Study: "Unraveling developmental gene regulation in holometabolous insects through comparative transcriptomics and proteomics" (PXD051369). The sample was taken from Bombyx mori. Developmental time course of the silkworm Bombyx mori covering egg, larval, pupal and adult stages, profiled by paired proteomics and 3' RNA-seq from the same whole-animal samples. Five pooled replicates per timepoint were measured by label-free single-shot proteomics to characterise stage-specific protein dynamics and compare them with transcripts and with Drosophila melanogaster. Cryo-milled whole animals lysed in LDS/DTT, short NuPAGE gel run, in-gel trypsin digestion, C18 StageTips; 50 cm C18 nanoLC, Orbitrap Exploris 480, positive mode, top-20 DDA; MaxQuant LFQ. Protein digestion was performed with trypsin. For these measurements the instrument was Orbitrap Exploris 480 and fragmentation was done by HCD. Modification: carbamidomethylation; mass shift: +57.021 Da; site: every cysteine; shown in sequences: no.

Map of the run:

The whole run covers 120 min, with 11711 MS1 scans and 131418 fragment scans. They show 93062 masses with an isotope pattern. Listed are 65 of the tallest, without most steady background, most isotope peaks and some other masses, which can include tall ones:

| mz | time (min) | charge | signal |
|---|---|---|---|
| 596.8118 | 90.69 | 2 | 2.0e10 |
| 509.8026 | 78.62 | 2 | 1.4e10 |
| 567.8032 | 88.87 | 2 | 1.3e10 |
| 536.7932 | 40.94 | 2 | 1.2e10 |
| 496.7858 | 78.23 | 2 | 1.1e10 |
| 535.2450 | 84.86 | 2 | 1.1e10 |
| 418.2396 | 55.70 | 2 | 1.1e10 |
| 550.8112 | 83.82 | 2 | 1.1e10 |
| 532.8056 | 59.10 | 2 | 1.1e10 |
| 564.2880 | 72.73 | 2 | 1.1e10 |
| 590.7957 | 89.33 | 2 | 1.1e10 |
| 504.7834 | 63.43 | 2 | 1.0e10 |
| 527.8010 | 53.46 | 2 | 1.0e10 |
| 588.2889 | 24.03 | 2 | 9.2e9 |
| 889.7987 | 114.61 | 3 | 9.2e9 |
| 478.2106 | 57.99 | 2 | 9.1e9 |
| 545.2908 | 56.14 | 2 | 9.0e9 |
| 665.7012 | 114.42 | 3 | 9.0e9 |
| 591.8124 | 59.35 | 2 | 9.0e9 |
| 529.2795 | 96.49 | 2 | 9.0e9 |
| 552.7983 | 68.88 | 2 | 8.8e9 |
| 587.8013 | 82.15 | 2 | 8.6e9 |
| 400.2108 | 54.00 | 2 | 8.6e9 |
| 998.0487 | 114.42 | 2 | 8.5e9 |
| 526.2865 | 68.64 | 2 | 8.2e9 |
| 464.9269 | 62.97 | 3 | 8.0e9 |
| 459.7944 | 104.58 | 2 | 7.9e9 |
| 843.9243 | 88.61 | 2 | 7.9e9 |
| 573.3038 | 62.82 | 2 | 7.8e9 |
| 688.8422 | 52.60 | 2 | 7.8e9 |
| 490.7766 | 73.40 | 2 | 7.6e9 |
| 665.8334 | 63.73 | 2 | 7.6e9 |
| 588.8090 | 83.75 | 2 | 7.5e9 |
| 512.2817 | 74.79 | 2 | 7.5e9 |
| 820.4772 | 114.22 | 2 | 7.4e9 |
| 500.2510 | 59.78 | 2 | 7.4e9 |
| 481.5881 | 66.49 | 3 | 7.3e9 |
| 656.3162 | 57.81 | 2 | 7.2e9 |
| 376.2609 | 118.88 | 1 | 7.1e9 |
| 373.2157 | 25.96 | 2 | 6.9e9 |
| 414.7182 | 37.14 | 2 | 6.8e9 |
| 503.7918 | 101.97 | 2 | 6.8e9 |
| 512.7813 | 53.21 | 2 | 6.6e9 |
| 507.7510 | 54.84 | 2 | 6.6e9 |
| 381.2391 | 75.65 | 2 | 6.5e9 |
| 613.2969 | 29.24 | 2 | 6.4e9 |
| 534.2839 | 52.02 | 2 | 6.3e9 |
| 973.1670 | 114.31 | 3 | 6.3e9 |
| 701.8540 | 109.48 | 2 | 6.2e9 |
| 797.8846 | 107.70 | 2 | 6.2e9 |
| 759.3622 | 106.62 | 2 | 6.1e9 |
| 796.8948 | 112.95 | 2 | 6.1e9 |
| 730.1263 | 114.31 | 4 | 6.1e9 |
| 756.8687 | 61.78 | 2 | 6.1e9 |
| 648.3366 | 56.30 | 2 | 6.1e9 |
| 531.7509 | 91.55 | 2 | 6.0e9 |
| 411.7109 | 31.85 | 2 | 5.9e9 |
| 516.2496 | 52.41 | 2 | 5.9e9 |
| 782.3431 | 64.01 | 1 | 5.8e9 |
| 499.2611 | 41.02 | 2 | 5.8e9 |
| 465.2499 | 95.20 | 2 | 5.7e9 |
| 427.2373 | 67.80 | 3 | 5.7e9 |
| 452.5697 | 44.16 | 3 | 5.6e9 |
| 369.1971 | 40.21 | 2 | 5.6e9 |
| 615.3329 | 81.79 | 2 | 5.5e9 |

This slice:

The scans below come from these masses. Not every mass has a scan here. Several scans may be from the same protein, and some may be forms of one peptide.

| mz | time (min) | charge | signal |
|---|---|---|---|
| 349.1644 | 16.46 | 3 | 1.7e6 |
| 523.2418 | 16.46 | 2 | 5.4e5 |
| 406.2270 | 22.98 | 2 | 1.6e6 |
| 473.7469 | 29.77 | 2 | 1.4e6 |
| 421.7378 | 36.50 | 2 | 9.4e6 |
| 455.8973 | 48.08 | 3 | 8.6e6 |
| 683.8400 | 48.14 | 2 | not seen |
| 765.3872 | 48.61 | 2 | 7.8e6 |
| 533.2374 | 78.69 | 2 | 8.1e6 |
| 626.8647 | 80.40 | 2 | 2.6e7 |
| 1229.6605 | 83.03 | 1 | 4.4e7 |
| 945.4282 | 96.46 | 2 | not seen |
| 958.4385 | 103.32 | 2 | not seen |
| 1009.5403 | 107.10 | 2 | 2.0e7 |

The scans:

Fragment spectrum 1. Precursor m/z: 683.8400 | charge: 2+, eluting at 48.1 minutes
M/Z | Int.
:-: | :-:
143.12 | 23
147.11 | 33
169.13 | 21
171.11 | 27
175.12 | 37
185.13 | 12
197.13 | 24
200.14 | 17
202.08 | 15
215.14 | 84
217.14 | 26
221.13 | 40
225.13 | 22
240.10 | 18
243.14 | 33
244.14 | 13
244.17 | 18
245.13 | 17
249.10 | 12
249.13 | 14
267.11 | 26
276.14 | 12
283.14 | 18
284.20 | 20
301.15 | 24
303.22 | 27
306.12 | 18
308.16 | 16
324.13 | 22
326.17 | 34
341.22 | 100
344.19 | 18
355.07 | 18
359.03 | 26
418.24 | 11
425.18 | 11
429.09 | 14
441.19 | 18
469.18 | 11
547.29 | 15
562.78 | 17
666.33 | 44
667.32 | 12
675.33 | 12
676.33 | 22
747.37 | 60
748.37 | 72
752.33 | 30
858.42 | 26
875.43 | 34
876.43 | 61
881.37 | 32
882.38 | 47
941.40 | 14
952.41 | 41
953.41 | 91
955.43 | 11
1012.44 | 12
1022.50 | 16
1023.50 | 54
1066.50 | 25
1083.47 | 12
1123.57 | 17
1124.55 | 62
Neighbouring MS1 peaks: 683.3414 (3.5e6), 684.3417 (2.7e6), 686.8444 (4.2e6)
Annotated peaks:
  147.11 y1
  215.14 a2
  225.13 b2-H2O
  243.14 b2
  303.22 y2
  326.17 b3-H2O
  344.19 b3
  418.24 y3
  547.29 y4
  676.33 y5
  747.37 y6
  748.37 y6 isotope
  875.43 y7
  876.43 y7 isotope
  1022.50 y8
  1023.50 y8 isotope
Interpretation: ELTFQAEEDRK via the M+1 peak
Confidence in the match: 0.99
Protein: Myosin heavy chain, muscle (A0A8R2QY90)

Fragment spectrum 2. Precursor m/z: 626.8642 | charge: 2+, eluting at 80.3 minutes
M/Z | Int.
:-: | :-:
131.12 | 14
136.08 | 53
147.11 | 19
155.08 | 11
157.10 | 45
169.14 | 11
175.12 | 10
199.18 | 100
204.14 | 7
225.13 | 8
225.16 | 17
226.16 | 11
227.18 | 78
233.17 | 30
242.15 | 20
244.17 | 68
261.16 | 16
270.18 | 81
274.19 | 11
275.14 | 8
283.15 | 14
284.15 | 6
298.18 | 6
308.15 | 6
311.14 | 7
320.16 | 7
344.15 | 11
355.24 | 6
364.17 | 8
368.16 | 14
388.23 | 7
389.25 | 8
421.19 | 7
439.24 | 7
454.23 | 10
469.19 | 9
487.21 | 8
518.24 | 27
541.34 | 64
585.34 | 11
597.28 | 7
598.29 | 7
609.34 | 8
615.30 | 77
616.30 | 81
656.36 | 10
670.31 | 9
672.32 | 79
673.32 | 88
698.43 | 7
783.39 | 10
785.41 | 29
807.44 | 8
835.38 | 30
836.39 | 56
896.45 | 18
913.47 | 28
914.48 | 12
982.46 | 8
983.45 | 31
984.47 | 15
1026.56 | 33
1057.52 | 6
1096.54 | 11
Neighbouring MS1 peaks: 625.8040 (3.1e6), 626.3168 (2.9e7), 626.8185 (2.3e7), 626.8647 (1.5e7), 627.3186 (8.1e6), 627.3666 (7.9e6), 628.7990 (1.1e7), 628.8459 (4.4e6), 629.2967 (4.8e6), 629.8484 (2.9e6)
Annotated peaks:
  147.11 y1
  199.18 a2
  227.18 b2
  244.17 y2
  298.18 int. PSL
  355.24 int. LLQ
  541.34 y5
  656.36 y6
  785.41 y7
  913.47 y8
  1026.56 y9
Interpretation: ILLQEDPSLPK
Confidence in the match: 0.99
Protein: Asparagine--tRNA ligase, cytoplasmic (A0A8R2AHG8)
Further peaks fit a co-eluting peptide: GVLFYGPPGCGK/2 at m/z 626.32, with b2 157.10, y2 204.14, b3 270.18, y3 364.17, y4 421.19, y5 518.24, y6 615.30, y7 672.32, y8 835.38, y9 982.46

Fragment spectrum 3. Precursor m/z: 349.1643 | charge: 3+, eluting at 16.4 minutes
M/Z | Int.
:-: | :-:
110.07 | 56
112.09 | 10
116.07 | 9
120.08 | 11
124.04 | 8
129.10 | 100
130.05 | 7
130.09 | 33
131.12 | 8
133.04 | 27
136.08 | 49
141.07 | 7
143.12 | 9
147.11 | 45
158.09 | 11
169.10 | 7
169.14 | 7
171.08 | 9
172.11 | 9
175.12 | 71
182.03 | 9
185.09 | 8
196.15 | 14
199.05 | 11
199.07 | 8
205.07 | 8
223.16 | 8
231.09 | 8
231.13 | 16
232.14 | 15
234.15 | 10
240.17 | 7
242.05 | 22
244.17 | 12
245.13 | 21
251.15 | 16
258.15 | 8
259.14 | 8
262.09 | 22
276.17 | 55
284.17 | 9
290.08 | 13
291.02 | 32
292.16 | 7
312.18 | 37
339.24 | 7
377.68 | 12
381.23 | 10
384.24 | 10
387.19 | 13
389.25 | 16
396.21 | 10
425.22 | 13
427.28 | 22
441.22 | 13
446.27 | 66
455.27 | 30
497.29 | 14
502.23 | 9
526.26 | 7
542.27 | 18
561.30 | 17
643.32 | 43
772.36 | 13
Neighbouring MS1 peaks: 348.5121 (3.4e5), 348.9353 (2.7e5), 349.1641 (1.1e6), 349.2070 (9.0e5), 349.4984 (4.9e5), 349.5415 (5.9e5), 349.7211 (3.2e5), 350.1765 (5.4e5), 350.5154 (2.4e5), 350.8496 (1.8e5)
Annotated peaks:
  110.07 imm H
  112.09 imm R-NH3
  133.04 imm C(cam)
  158.09 y1-NH3
  175.12 y1
  312.18 y2
  377.68 y6-H2O++
  441.22 y3
  542.27 y4
  643.32 y5
  772.36 y6
Interpretation: ICETTEHR
Confidence in the match: 0.99
Protein: Asparagine--tRNA ligase, cytoplasmic (A0A8R2AHG8)

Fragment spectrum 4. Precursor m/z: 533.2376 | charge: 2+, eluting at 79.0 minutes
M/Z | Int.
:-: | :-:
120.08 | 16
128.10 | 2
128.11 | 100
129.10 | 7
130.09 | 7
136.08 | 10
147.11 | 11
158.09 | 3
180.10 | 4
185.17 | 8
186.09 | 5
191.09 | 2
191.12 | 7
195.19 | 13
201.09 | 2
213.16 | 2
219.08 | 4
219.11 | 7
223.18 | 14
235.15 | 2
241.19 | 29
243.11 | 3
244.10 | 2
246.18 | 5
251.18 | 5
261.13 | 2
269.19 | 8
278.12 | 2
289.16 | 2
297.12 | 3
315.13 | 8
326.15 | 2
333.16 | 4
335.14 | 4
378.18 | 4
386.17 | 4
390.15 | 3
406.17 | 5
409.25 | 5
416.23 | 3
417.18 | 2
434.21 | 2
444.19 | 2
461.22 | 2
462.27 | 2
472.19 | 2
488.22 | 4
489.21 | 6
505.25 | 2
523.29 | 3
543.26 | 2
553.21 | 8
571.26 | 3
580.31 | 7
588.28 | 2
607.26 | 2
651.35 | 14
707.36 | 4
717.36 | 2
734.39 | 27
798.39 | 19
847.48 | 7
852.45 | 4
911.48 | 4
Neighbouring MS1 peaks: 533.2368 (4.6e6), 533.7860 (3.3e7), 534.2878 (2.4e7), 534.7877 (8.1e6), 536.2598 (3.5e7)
Annotated peaks: none
Interpretation: no confident match

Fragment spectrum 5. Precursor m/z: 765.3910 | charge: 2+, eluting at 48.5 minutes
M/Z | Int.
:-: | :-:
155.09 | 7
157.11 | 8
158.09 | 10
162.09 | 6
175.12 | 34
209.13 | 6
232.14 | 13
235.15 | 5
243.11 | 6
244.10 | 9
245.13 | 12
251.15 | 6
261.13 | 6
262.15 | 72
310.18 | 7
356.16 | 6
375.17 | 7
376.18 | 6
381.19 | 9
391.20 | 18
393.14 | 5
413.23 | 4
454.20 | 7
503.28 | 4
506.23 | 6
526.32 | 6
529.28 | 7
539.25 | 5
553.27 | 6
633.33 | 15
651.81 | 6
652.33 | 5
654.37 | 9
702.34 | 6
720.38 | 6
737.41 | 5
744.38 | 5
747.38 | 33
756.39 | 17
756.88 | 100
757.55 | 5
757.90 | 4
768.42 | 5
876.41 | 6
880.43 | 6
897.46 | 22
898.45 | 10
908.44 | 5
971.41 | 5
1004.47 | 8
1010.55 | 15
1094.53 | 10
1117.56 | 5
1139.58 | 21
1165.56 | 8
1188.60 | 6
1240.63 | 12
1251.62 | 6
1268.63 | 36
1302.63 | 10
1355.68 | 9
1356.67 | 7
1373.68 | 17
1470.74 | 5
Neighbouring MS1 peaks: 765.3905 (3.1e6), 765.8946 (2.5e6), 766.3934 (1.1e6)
Annotated peaks:
  157.11 y1-H2O
  158.09 y1-NH3
  175.12 y1
  243.11 int. QN
  244.10 int. NE
  245.13 y2-NH3
  262.15 y2
  391.20 y3
  413.23 b4
  526.32 b5
  633.33 y5
  654.37 b6
  756.39 prec-H2O++
  756.88 prec-NH3++
  768.42 b7
  876.41 y7
  880.43 b8-NH3
  897.46 b8
  1004.47 y8
  1010.55 b9
  1117.56 y9
  1139.58 b10
  1188.60 y10
  1251.62 b11-NH3
  1268.63 b11
  1302.63 y11
  1355.68 b12
  1356.67 y12-NH3
  1373.68 y12
Interpretation: RANALQNELEESR
Confidence in the match: 0.99
Protein: Myosin heavy chain, muscle (A0A8R2QY90)

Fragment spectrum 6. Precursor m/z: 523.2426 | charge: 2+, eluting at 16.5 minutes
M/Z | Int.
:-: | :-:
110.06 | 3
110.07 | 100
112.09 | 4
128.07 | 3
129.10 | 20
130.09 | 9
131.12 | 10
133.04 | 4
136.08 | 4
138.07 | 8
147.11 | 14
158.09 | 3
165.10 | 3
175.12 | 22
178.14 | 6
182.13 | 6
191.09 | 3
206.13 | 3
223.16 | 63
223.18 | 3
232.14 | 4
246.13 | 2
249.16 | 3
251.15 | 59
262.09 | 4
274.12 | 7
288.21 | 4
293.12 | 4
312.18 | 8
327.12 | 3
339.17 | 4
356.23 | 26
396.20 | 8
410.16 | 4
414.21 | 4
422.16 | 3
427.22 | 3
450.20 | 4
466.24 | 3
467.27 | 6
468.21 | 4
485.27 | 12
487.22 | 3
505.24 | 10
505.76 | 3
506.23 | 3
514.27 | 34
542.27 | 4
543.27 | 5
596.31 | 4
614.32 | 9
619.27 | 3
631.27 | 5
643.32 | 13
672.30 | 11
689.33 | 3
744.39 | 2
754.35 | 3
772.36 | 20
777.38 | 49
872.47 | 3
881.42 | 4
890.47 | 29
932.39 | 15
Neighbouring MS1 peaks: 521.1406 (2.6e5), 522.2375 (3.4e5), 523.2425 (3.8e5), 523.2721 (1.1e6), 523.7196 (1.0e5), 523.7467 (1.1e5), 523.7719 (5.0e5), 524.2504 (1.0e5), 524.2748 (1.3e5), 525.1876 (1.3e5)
Same neutral mass as scan 3, in a different charge state and at about the same time. The peaks in common include scan 3's y1, y2, y4, y5 and y6.
Annotated peaks:
  110.07 imm H
  112.09 imm R-NH3
  133.04 imm C(cam)
  158.09 y1-NH3
  175.12 y1
  246.13 a2
  274.12 b2
  312.18 y2
  542.27 y4
  643.32 y5
  754.35 y6-H2O
  772.36 y6
  932.39 y7
Interpretation: ICETTEHR
Confidence in the match: 0.99
Protein: Asparagine--tRNA ligase, cytoplasmic (A0A8R2AHG8)

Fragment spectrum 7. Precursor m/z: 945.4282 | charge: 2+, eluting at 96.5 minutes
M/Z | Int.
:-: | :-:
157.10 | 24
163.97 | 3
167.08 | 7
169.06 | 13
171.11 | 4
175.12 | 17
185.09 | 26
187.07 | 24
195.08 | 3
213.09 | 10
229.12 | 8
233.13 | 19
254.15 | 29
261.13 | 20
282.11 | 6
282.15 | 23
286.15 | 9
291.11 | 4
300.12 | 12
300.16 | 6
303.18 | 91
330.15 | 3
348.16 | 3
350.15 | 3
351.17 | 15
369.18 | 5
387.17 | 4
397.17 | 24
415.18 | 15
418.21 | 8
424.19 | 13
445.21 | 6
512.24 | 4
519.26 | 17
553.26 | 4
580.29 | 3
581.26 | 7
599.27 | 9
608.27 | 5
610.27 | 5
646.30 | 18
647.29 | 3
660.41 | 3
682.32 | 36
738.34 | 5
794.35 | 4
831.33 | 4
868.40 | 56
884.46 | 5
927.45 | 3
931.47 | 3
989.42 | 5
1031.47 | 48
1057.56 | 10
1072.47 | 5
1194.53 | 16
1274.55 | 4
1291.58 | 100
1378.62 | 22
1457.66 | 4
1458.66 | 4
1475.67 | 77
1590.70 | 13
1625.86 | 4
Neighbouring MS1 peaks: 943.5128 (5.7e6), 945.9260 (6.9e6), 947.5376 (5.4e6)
Annotated peaks:
  157.10 int. PS-CO
  167.08 int. PS-H2O
  169.06 b2-H2O
  171.11 int. GI
  175.12 y1
  185.09 int. PS
  187.07 b2
  213.09 int. DP
  229.12 int. ID
  233.13 int. PY-CO
  261.13 int. PY
  282.11 int. DPS-H2O
  282.15 b3-H2O
  300.12 int. DPS
  300.16 b3
  303.18 y2
  330.15 int. SPY-H2O
  348.16 int. SPY
  350.15 int. YW
  397.17 b4-H2O
  415.18 b4
  418.21 y3
  424.19 int. PYY
  445.21 int. PSPY
  512.24 b5
  519.26 y4
  581.26 b6-H2O
  599.27 b6
  608.27 int. PSPYY
  610.27 int. PYYW
  646.30 y9++
  682.32 y5
  738.34 y11++
  794.35 int. PSPYYW
  868.40 y6
  1031.47 y7
  1194.53 y8
  1274.55 y9-NH3
  1291.58 y9
  1378.62 y10
  1457.66 y11-H2O
  1458.66 y11-H2O isotope
  1475.67 y11
  1590.70 y12
Interpretation: EGIDPSPYYWYTDQR
Confidence in the match: 0.99
Protein: Asparagine--tRNA ligase, cytoplasmic (A0A8R2AHG8)

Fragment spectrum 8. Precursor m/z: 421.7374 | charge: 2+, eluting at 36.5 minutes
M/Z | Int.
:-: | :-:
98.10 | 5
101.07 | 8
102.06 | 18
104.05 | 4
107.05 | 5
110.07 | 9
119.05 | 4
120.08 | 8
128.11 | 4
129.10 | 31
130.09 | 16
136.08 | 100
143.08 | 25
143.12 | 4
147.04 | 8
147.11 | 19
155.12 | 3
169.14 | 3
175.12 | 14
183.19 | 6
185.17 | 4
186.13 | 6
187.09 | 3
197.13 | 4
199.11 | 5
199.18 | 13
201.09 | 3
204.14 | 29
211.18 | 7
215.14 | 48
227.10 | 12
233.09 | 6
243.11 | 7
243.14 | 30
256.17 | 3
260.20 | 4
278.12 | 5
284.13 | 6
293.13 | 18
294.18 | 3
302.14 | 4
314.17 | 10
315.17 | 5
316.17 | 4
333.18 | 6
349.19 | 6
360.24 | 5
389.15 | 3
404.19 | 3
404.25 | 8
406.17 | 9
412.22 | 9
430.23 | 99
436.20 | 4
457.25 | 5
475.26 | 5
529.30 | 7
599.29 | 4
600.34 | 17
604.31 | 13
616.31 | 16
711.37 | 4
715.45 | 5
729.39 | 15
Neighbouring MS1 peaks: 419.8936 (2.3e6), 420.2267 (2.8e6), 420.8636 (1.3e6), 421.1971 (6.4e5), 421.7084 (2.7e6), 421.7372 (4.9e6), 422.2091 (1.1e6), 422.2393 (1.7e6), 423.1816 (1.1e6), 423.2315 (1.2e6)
Annotated peaks:
  102.06 imm E
  129.10 y1-H2O
  130.09 y1-NH3
  147.11 y1
  169.14 int. VP-CO
  186.13 y2-H2O
  197.13 int. VP
  199.11 int. PE-CO
  201.09 int. EA
  204.14 y2
  215.14 a2
  227.10 int. PE
  243.14 b2
  284.13 int. PEG
  314.17 b3
  315.17 y3-H2O
  333.18 y3
  412.22 y4-H2O
  430.23 y4
  529.30 y5
  600.34 y6
  711.37 y7-H2O
  729.39 y7
Interpretation: LEAVPEGK
Confidence in the match: 0.99
Protein: Asparagine--tRNA ligase, cytoplasmic (A0A8R2AHG8)

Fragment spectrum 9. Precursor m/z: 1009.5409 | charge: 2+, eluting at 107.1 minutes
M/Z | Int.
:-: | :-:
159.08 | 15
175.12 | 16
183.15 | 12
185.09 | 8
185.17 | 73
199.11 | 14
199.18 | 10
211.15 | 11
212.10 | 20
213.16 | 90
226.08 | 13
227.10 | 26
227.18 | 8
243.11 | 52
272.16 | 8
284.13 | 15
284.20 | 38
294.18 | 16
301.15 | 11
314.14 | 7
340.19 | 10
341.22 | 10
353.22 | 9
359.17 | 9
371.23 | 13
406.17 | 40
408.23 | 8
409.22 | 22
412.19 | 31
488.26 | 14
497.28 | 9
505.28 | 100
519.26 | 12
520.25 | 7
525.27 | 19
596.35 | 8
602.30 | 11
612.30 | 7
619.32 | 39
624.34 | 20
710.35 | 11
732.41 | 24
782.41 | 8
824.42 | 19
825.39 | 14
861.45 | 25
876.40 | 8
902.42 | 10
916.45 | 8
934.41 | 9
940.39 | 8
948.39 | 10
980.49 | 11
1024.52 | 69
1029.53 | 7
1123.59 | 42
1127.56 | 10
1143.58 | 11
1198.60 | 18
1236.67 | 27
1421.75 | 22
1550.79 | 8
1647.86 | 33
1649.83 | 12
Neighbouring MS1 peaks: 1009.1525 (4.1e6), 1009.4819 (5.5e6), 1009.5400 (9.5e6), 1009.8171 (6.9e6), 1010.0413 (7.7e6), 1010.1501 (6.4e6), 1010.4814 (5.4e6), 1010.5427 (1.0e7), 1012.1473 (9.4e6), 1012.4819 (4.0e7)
Annotated peaks:
  159.08 int. AS
  185.09 int. SP
  185.17 a2
  199.11 int. PE-CO
  212.10 int. NP
  213.16 b2
  227.10 int. PE
  272.16 int. LAS
  284.13 int. PEG
  284.20 b3
  294.18 y2
  314.14 int. SPE
  341.22 int. QLV
  353.22 b4-H2O
  359.17 int. PNF
  371.23 b4
  408.23 y3
  412.19 int. PEGQ
  488.26 y4-NH3
  505.28 y4
  525.27 int. PEGQL
  602.30 y5-NH3
  619.32 y5
  624.34 int. PEGQLV
  732.41 y6
  782.41 b8
  824.42 y14++
  861.45 y7
  1024.52 y8
  1123.59 y9
  1236.67 y10
  1421.75 y12
  1550.79 y13
  1647.86 y14
Interpretation: VLASPEGQLVYELNPNFK
Confidence in the match: 0.99
Protein: Asparagine--tRNA ligase, cytoplasmic (A0A8R2AHG8)

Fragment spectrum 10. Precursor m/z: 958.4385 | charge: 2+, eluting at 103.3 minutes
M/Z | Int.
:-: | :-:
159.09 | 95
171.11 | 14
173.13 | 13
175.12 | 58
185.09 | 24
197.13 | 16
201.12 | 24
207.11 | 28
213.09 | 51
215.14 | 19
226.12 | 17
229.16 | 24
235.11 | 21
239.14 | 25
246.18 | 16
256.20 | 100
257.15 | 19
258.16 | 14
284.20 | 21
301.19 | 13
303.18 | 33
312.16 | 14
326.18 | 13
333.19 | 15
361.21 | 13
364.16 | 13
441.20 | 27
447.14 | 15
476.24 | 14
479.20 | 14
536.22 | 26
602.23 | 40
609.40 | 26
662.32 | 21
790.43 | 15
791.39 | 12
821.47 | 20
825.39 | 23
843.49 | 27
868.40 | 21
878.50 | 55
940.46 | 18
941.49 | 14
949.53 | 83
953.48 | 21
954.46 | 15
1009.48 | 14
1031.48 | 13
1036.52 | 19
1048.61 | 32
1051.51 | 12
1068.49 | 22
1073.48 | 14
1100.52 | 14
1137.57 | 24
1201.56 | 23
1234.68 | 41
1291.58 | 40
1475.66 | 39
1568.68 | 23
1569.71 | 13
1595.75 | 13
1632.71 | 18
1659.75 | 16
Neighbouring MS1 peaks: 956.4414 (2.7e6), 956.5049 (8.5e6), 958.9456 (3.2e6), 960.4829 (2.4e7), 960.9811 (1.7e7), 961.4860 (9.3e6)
Compared with scan 7, this peptide measures about 26.02 Da heavier. Shared peaks include that scan's y1, y2, y6, y7, y9 and y11. Shifted by that mass: scan 7's b2 to 213.09, b3 to 326.18, b4 to 441.20.
Annotated peaks:
  159.09 imm W
  175.12 y1
  185.09 a2
  213.09 b2
  303.18 y2
  326.18 b3
  441.20 b4
  868.40 y6
  1031.48 y7
  1291.58 y9
  1475.66 y11
Interpretation: (+26.02)-EGIDPSPYYWYTDQR
Confidence in the match: 0.90
Protein: Asparagine--tRNA ligase, cytoplasmic (A0A8R2AHG8)

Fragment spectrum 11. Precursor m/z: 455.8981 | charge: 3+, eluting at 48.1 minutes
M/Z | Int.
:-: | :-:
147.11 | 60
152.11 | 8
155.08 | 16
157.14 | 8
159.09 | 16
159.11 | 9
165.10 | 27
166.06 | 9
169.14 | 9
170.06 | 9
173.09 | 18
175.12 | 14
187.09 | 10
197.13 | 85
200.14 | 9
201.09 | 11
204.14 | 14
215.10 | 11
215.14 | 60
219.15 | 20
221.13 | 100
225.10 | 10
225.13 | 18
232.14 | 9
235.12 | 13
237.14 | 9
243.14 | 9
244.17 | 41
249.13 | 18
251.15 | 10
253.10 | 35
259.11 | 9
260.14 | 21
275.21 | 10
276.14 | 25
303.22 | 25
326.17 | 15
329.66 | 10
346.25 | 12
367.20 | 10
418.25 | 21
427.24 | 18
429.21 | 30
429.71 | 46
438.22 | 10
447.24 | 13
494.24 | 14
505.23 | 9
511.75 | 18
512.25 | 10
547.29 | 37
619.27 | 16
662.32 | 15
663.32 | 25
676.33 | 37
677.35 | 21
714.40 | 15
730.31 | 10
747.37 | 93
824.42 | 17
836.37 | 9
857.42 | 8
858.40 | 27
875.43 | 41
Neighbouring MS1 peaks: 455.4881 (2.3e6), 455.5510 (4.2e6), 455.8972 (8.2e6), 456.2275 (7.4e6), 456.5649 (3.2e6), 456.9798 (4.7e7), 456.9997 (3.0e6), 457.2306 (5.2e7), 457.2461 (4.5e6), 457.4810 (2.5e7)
Annotated peaks:
  147.11 y1
  152.11 y2++
  173.09 int. AE-CO
  201.09 int. AE
  215.14 a2
  221.13 int. TF-CO
  225.13 b2-H2O
  243.14 b2
  249.13 int. TF
  276.14 int. FQ
  303.22 y2
  326.17 b3-H2O
  329.66 y5-H2O++
  418.25 y3
  429.21 y7-H2O++
  429.71 y7-NH3++
  438.22 y7++
  511.75 y8++
  547.29 y4
  676.33 y5
  747.37 y6
  857.42 y7-H2O
  858.40 y7-NH3
  875.43 y7
Interpretation: ELTFQAEEDRK
Confidence in the match: 0.90
Protein: Myosin heavy chain, muscle (A0A8R2QY90)

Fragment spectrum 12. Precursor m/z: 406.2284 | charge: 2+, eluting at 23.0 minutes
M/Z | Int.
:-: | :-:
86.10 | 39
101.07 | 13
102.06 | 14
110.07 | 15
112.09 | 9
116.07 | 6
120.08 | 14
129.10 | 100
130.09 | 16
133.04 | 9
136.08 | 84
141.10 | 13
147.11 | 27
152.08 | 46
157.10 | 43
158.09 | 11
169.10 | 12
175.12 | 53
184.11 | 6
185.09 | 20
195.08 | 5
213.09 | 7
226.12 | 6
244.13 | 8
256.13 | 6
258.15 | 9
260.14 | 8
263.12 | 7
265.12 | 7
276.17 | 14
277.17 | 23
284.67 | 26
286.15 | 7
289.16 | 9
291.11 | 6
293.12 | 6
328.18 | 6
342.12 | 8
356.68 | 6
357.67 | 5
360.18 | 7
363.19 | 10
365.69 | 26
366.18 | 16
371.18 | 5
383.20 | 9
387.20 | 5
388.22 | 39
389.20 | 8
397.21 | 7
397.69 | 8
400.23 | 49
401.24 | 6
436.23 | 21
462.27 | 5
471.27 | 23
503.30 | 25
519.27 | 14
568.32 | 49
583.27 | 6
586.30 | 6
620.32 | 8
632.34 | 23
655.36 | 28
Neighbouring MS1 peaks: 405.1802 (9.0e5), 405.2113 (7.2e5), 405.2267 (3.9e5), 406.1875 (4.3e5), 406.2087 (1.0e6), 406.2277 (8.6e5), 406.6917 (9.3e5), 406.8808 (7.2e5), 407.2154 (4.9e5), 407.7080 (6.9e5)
Annotated peaks:
  101.07 imm Q
  112.09 imm R-NH3
  129.10 a2
  157.10 b2
  158.09 y1-NH3
  175.12 y1
  226.12 b3-H2O
  244.13 b3
  256.13 int. SPA
  284.67 y5++
  286.15 y2-NH3
  328.18 y6++
  383.20 y3-NH3
  400.23 y3
  471.27 y4
  568.32 y5
  655.36 y6
Interpretation: GVSPAPQR
Confidence in the match: 0.99
Protein: Myosin heavy chain, muscle (A0A8R2QY90)

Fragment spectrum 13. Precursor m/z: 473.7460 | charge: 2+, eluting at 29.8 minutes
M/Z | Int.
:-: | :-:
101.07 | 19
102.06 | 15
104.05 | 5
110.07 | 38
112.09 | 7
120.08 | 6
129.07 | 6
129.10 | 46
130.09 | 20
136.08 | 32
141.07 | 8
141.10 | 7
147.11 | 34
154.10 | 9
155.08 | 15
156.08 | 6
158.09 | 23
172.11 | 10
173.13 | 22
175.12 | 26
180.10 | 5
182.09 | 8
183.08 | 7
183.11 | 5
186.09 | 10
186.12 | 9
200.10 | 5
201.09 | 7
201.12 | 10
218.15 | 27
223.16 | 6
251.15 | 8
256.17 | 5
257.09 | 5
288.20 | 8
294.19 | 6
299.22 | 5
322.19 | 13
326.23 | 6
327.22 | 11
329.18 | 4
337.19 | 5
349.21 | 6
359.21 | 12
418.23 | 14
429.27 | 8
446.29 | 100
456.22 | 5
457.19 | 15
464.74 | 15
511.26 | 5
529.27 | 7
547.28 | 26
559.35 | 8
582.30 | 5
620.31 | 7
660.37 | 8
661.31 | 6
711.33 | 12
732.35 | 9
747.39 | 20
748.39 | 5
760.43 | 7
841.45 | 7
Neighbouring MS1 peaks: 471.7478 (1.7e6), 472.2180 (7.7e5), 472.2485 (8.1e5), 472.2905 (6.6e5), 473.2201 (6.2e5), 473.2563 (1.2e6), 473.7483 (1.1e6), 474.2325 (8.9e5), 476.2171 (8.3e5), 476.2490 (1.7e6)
Annotated peaks:
  101.07 a1
  102.06 imm E
  129.10 y1-H2O
  130.09 y1-NH3
  147.11 y1
  172.11 a2
  182.09 b2-H2O
  183.08 b2-NH3
  200.10 b2
  201.12 y2-NH3
  218.15 y2
  329.18 y3-H2O
  418.23 y4
  464.74 prec-H2O++
  529.27 b5
  547.28 y5
  582.30 b6-H2O
  660.37 y6
  711.33 b7-H2O
  747.39 y7
Interpretation: QASLEAEAK
Confidence in the match: 0.99
Protein: Myosin heavy chain, muscle (A0A8R2QY90)

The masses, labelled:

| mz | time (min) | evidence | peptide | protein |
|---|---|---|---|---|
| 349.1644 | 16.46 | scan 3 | ICETTEHR | Asparagine--tRNA ligase, cytoplasmic (A0A8R2AHG8) |
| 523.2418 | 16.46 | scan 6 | ICETTEHR | Asparagine--tRNA ligase, cytoplasmic (A0A8R2AHG8) |
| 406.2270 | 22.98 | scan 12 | GVSPAPQR | Myosin heavy chain, muscle (A0A8R2QY90) |
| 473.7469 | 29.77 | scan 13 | QASLEAEAK | Myosin heavy chain, muscle (A0A8R2QY90) |
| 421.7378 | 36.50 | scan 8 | LEAVPEGK | Asparagine--tRNA ligase, cytoplasmic (A0A8R2AHG8) |
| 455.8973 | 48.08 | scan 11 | ELTFQAEEDRK | Myosin heavy chain, muscle (A0A8R2QY90) |
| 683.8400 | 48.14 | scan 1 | ELTFQAEEDRK via the M+1 peak | Myosin heavy chain, muscle (A0A8R2QY90) |
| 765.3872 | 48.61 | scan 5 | RANALQNELEESR | Myosin heavy chain, muscle (A0A8R2QY90) |
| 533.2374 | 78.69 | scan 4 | unknown | - |
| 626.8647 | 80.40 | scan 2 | ILLQEDPSLPK | Asparagine--tRNA ligase, cytoplasmic (A0A8R2AHG8) |
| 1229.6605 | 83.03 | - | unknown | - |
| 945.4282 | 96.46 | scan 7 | EGIDPSPYYWYTDQR | Asparagine--tRNA ligase, cytoplasmic (A0A8R2AHG8) |
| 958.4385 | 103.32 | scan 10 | (+26.02)-EGIDPSPYYWYTDQR | Asparagine--tRNA ligase, cytoplasmic (A0A8R2AHG8) |
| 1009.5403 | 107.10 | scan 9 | VLASPEGQLVYELNPNFK | Asparagine--tRNA ligase, cytoplasmic (A0A8R2AHG8) |

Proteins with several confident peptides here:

- Scans 1, 5, 11, 12 and 13: 4 peptides of Myosin heavy chain, muscle (A0A8R2QY90). These scans cover residues 1603-1611, 1682-1694, 1854-1864 and 1937-1944 of its 1967 residues.
- Scans 2, 3, 6, 7, 8, 9 and 10: 5 peptides of Asparagine--tRNA ligase, cytoplasmic (A0A8R2AHG8). These scans cover residues 107-117, 123-130, 191-198, 371-388 and 498-512 of its 554 residues.